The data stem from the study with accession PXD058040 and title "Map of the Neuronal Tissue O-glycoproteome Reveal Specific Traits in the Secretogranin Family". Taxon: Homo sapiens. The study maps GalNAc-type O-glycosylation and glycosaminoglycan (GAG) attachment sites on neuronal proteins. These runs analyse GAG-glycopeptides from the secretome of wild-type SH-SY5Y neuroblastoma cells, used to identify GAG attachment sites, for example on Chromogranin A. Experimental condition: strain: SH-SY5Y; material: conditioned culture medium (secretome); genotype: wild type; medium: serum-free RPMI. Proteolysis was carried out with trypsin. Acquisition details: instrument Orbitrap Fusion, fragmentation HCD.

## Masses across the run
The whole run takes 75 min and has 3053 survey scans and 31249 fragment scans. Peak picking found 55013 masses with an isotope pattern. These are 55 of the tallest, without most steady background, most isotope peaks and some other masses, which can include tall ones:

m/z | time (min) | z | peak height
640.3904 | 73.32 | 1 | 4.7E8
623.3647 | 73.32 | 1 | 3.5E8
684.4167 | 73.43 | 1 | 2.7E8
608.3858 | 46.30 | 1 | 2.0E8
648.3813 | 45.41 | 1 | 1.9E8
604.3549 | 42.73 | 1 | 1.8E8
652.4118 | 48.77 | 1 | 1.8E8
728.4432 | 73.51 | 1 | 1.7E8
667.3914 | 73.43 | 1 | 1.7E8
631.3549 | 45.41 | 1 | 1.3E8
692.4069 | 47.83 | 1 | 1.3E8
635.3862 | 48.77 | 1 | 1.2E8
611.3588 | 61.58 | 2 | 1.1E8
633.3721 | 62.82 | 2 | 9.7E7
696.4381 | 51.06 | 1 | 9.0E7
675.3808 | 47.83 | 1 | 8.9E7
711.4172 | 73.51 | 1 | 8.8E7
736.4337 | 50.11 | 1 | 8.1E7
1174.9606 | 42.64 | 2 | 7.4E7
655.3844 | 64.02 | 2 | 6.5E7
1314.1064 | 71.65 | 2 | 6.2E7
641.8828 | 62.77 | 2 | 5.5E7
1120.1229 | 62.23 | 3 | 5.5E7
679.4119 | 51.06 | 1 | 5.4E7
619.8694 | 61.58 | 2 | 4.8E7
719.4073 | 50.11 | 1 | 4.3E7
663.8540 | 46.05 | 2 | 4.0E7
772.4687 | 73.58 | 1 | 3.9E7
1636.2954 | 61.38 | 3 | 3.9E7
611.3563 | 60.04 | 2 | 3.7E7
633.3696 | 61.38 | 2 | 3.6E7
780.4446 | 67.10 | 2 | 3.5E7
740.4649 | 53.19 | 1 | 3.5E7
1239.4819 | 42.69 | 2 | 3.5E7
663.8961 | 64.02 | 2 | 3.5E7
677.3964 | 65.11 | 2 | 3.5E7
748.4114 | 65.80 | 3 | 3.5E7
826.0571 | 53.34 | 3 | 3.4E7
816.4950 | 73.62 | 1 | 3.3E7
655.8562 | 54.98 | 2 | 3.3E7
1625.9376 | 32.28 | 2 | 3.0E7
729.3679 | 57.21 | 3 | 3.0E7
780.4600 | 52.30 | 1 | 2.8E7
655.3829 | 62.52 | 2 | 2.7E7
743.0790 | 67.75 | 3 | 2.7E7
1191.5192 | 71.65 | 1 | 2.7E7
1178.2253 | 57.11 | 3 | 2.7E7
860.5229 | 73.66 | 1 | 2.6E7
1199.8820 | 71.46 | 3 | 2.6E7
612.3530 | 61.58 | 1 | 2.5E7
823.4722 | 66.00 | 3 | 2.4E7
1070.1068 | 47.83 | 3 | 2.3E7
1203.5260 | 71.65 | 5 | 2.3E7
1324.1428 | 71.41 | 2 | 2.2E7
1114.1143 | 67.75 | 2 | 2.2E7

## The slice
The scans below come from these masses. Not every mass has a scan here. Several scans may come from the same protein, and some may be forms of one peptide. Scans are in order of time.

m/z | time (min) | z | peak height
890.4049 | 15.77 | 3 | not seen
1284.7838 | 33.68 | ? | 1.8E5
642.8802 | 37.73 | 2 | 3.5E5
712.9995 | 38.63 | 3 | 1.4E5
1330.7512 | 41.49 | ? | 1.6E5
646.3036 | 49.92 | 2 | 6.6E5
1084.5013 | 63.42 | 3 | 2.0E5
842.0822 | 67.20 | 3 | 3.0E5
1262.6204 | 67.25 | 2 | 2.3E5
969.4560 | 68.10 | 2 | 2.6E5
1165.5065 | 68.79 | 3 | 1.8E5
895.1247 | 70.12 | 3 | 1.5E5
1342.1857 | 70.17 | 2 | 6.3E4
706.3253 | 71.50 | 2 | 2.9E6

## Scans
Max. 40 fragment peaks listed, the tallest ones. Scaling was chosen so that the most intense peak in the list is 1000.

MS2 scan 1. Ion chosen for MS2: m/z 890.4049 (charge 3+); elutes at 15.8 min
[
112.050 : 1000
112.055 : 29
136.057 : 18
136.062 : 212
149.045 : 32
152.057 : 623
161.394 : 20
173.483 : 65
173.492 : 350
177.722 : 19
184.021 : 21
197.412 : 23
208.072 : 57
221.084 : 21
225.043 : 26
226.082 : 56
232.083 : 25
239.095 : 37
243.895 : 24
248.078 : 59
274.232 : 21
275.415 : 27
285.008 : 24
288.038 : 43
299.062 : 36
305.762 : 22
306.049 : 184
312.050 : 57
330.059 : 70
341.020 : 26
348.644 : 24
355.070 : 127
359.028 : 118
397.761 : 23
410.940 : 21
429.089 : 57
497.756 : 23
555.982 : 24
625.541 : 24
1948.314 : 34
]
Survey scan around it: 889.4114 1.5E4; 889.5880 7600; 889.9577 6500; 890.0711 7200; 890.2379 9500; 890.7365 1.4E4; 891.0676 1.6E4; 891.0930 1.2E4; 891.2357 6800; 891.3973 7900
Best match: no reliable match

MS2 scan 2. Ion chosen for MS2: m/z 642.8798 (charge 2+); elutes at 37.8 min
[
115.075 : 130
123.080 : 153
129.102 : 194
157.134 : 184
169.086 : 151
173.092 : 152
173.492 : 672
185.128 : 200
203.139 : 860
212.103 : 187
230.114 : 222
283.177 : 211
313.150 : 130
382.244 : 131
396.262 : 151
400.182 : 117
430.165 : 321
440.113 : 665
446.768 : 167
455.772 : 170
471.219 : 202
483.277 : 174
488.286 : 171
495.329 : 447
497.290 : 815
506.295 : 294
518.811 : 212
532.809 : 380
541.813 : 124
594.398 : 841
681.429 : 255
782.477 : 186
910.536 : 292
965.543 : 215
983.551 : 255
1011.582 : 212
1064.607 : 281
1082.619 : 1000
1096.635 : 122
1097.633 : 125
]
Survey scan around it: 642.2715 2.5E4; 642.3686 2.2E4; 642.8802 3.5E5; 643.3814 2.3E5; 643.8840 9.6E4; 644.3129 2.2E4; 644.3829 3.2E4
Best match: GPKLVVSTQTALA 99%
From: Albumin (ALB, P02769, Bos taurus), a common contaminant
Fragment annotation:
ion	m/z
internal TA	173.092
y2-H2O	185.128
y2	203.139
internal TQ-H2O	212.103
internal TQ	230.114
b3	283.177
b4	396.262
b9-H2O++	446.768
b9++	455.772
b5	495.329
b10-H2O++	497.290
b10++	506.295
b11-H2O++	532.809
b11++	541.813
b6	594.398
b7	681.429
b8	782.477
b9	910.536
b10	1011.582
b11-H2O	1064.607
b11	1082.619

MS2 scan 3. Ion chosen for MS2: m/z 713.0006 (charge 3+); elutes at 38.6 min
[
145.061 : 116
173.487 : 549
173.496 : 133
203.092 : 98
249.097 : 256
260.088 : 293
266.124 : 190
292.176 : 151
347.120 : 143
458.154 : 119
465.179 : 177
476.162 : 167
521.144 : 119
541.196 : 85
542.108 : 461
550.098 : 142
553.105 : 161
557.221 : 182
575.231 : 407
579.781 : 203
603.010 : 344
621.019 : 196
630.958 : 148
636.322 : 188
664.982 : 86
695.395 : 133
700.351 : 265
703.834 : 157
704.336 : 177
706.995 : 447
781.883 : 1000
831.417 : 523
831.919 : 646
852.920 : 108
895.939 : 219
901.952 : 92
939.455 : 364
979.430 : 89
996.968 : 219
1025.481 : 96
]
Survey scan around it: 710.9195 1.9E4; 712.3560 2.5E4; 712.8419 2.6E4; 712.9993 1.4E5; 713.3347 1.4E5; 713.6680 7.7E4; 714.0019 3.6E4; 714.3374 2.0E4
Best match: SGDSEVYQLGDVSQKTTWH 99%
From: Single-stranded DNA-binding protein, mitochondrial (SSBP1, Q04837)
Fragment annotation:
ion	m/z
b2	145.061
b3	260.088
b4	347.120
b5-H2O	458.154
b5	476.162
b6-H2O	557.221
b6	575.231
y10++	579.781
y11++	636.322
y17+++	664.982
y12++	700.351
p-H2O+++	706.995
y13++	781.883
y14++	831.417
y14++ iso1	831.919
y15++	895.939
y16++	939.455
b9	979.430
y17++	996.968
y18++	1025.481

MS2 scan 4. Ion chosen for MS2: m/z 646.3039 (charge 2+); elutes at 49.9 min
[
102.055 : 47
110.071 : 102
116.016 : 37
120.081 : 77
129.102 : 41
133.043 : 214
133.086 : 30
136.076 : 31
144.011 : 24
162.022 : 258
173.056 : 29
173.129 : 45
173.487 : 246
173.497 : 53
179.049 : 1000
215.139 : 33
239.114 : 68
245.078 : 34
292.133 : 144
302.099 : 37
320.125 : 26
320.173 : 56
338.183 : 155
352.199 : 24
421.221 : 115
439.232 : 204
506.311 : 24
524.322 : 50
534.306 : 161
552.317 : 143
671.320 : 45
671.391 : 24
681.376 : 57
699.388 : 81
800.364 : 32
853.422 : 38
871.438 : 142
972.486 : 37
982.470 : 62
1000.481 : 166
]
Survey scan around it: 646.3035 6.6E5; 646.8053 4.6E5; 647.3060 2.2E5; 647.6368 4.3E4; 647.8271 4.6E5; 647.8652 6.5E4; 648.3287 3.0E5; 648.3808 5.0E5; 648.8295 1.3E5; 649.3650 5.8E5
Best match: SLHTLFGDELC[Carbamidomethyl] 99%
From: Albumin (ALB, P02769, Bos taurus), a common contaminant
Fragment annotation:
ion	m/z
imm E	102.055
imm H	110.071
imm F	120.081
imm C(cam)	133.043
internal GD	173.056
a2	173.129
y1	179.049
internal TL	215.139
internal HT	239.114
internal DE	245.078
y2	292.133
internal GDE	302.099
internal FGD	320.125
b3-H2O	320.173
b3	338.183
internal LHT	352.199
b4-H2O	421.221
b4	439.232
a5	524.322
b5-H2O	534.306
b5	552.317
a6	671.391
b6-H2O	681.376
b6	699.388
b8-H2O	853.422
b8	871.438
a9	972.486
b9-H2O	982.470
b9	1000.481

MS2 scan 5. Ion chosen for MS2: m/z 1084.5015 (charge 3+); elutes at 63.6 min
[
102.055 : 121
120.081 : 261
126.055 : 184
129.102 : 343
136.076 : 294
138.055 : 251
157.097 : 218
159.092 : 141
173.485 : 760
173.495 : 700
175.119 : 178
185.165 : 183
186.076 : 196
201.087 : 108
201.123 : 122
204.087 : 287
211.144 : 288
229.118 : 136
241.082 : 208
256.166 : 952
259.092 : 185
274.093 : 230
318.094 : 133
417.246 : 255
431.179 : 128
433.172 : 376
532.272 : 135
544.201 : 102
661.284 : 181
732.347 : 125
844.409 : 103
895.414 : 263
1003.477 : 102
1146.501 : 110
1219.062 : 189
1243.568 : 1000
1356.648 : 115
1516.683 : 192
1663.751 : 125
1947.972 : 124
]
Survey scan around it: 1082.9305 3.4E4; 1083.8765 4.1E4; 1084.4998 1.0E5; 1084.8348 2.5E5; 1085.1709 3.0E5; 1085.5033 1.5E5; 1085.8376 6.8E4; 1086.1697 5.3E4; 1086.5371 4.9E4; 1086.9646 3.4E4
Best match: GVVISDDEPGYDLDLFC[Carbamidomethyl]IPNHYAEDLER 90%
From: Hypoxanthine-guanine phosphoribosyltransferase (HPRT1, P00492)
Fragment annotation:
ion	m/z
imm E	102.055
imm F	120.081
a2	129.102
imm Y	136.076
b2	157.097
y1	175.119
internal AE	201.087
internal IS	201.123
internal IP	211.144
internal DL	229.118
b3	256.166
internal SDD	318.094
y3	417.246
internal ISDD	431.179
internal PGYD	433.172
y4	532.272
internal PGYDLD	661.284
y6	732.347
y7	895.414
y20++	1219.062
y10	1243.568
y11	1356.648
y12	1516.683
y13	1663.751

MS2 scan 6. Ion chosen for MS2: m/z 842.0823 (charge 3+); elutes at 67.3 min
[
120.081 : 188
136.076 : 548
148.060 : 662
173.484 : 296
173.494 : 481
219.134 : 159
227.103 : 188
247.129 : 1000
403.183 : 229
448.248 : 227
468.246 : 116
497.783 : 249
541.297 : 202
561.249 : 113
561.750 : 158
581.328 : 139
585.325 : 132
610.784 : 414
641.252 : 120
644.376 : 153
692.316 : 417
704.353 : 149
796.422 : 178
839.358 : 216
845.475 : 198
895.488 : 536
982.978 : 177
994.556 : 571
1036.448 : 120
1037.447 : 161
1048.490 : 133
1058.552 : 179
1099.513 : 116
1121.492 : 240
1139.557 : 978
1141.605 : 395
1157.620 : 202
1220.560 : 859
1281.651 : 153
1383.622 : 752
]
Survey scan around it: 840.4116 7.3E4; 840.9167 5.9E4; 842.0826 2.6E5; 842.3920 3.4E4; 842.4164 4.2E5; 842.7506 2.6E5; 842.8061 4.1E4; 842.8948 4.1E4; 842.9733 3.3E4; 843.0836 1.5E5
Best match: EGILQYC[Carbamidomethyl]QEVYPELQITNVVE 90%
From: Amyloid-beta precursor protein (APP, P05067)
Fragment annotation:
ion	m/z
imm Y	136.076
y1	148.060
y2	247.129
internal PELQ	468.246
b5	541.297
internal PELQI	581.328
b9	1121.492
y10	1141.605
b10	1220.560
b11	1383.622

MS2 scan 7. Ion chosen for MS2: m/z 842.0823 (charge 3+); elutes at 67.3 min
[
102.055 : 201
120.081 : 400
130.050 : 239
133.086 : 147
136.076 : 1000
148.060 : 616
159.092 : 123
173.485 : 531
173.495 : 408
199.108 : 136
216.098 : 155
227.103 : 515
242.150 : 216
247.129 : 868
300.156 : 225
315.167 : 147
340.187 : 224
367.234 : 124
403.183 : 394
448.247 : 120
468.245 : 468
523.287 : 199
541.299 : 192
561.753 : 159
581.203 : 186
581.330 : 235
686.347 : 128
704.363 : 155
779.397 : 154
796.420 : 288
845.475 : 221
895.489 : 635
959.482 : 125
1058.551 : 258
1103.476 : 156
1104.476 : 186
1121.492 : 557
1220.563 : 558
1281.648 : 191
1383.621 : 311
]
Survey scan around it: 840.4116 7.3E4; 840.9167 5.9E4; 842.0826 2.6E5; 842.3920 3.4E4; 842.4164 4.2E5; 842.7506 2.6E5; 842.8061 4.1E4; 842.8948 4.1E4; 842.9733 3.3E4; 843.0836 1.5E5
Same precursor as scan 6 and at about the same time. Shared peaks include scan 6's b5, b9, b10, b11, y1 and y2.
Best match: EGILQYC[Carbamidomethyl]QEVYPELQITNVVE 90%
From: Amyloid-beta precursor protein (APP, P05067)
Fragment annotation:
ion	m/z
a1	102.055
y1-H2O	130.050
imm Y	136.076
y1	148.060
internal PE-CO	199.108
internal TN	216.098
internal PE	227.103
internal LQ	242.150
y2	247.129
b3	300.156
internal TNV	315.167
internal PEL	340.187
internal PELQ	468.245
b5-H2O	523.287
b5	541.299
internal YC[Carbamidomethyl]QE	581.203
internal PELQI	581.330
b6-H2O	686.347
b6	704.363
b9-H2O	1103.476
b9-NH3	1104.476
b9	1121.492
b10	1220.563
b11	1383.621

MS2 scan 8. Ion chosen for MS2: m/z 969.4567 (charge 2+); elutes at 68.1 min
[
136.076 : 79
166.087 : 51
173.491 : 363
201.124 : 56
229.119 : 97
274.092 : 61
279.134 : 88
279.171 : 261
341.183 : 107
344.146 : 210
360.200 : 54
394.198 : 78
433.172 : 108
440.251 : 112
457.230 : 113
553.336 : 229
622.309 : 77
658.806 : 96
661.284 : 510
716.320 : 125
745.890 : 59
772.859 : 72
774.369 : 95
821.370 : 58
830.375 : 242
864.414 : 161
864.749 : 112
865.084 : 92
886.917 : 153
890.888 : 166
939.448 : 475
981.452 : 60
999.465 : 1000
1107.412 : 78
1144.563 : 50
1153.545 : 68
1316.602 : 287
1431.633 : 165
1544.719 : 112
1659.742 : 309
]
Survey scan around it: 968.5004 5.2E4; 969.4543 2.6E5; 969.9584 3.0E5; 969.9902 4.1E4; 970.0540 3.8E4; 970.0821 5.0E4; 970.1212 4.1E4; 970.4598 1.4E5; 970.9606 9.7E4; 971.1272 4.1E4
Best match: SPGVVISDDEPGYDLDLF 95%
From: Hypoxanthine-guanine phosphoribosyltransferase (HPRT1, P00492)
Fragment annotation:
ion	m/z
imm Y	136.076
y1	166.087
internal IS	201.124
internal DL	229.119
y2	279.171
b4	341.183
internal DLD	344.146
y3	394.198
internal PGYD	433.172
b5	440.251
internal DLDL	457.230
b6	553.336
y5	622.309
internal PGYDLD	661.284
y8	939.448
b10-H2O	981.452
b10	999.465
b12	1153.545
b13	1316.602
b14	1431.633
b15	1544.719
b16	1659.742

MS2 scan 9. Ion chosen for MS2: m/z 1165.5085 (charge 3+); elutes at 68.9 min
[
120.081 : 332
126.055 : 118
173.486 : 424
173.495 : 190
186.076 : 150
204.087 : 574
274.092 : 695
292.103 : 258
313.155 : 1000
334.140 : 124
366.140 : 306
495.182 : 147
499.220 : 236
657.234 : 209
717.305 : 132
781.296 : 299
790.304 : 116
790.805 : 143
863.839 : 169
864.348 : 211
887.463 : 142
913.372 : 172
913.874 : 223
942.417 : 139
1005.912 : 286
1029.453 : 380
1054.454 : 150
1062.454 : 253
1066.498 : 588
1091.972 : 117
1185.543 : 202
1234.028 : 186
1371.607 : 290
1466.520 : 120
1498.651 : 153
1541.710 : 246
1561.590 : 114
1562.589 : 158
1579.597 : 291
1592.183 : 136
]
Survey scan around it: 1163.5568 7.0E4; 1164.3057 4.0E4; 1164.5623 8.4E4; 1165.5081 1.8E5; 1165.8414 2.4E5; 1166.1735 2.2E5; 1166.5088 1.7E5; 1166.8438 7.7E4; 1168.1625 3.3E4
Best match: TDADSESDNSDNNTIFVQGLGEGVSTDQVGEFF 90%
From: TATA-binding protein-associated factor 2N (TAF15, Q92804)
Fragment annotation:
ion	m/z
imm F	120.081
y2	313.155
internal GEF	334.140
y4	499.220
y8	942.417
y9	1029.453
y11	1185.543
y13	1371.607
b14	1466.520
y15	1541.710
b15-H2O	1561.590
b15-H2O iso1	1562.589
b15	1579.597

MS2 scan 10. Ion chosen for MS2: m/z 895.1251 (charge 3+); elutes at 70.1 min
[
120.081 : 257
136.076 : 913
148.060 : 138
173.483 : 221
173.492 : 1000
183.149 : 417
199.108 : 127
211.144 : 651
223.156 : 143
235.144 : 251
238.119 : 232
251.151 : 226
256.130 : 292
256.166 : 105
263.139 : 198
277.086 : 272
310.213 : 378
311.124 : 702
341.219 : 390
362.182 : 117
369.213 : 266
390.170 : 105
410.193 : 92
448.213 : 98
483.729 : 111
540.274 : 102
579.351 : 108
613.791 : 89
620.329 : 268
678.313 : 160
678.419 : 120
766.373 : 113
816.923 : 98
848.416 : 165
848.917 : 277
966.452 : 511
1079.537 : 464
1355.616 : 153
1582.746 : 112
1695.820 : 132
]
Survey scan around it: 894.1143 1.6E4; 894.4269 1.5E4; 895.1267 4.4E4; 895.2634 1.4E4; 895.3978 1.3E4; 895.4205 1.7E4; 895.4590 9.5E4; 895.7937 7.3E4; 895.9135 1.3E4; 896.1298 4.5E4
Best match: HLEGLSEEAIM[Oxidation]ELNLPTGIPIVYE 99%
From: Phosphoglycerate mutase 1 (PGAM1, P18669)
Fragment annotation:
ion	m/z
imm Y	136.076
y1	148.060
internal LP-CO	183.149
internal PT	199.108
internal LP	211.144
a2	223.156
internal VY-CO	235.144
internal PTG-H2O	238.119
b2	251.151
internal PTG	256.130
internal VY	263.139
internal M[Oxidation]E	277.086
internal PIV	310.213
y2	311.124
internal LNL	341.219
b3-H2O	362.182
internal LPTG	369.213
internal IM[Oxidation]E	390.170
y3	410.193
b8++	448.213
b9++	483.729
b10++	540.274
internal PTGIPI	579.351
b11++	613.791
y5	620.329
b12++	678.313
b7	766.373
b15++	848.416
b15++ iso1	848.917
b9	966.452
b10	1079.537
b12	1355.616
b14	1582.746
b15	1695.820

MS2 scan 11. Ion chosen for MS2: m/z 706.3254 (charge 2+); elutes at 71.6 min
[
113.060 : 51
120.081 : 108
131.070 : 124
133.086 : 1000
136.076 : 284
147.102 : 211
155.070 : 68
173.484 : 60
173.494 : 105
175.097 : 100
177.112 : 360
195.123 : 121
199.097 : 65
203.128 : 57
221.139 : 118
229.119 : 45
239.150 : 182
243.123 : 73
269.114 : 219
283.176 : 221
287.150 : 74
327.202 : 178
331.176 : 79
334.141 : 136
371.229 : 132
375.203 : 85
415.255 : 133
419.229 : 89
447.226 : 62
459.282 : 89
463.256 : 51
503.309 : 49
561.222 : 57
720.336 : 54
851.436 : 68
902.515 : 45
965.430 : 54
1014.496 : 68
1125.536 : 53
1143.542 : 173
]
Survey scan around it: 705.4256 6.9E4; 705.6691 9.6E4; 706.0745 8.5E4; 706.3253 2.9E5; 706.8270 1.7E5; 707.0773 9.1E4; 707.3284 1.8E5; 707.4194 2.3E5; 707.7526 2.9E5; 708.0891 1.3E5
Best match: DAFLGSFLYEYS 85%
From: Albumin (ALB, P02769, Bos taurus), a common contaminant
Fragment annotation:
ion	m/z
imm F	120.081
imm Y	136.076
y2	269.114
b3	334.141
a4	419.229
b4	447.226
y4	561.222
b7-H2O	720.336
b8	851.436
y8	965.430
b9	1014.496
b10-H2O	1125.536
b10	1143.542

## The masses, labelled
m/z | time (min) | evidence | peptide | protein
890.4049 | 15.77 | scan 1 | unlabelled | -
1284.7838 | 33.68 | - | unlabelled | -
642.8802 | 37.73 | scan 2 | GPKLVVSTQTALA | ALB of Bos taurus, a contaminant
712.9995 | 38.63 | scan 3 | SGDSEVYQLGDVSQKTTWH | SSBP1
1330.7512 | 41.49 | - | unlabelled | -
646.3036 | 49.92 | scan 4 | SLHTLFGDELC[Carbamidomethyl] | ALB of Bos taurus, a contaminant
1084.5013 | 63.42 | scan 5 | GVVISDDEPGYDLDLFC[Carbamidomethyl]IPNHYAEDLER | HPRT1
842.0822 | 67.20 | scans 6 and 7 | EGILQYC[Carbamidomethyl]QEVYPELQITNVVE | APP
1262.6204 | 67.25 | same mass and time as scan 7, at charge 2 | EGILQYC[Carbamidomethyl]QEVYPELQITNVVE | APP
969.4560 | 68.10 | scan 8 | SPGVVISDDEPGYDLDLF | HPRT1
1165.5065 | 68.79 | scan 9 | TDADSESDNSDNNTIFVQGLGEGVSTDQVGEFF | TAF15
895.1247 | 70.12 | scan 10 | HLEGLSEEAIM[Oxidation]ELNLPTGIPIVYE | PGAM1
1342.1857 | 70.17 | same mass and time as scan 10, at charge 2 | HLEGLSEEAIM[Oxidation]ELNLPTGIPIVYE | PGAM1
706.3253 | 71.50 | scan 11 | DAFLGSFLYEYS | ALB of Bos taurus, a contaminant

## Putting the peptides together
- Scans 2, 4 and 11: 3 peptides of Albumin (ALB, P02769, Bos taurus), a common contaminant. These scans cover residues 89-99, 347-358 and 595-607 of its 607 residues.
- Scans 5 and 8: 2 peptides of Hypoxanthine-guanine phosphoribosyltransferase (HPRT1, P00492). These scans cover residues 5-34 of its 218 residues.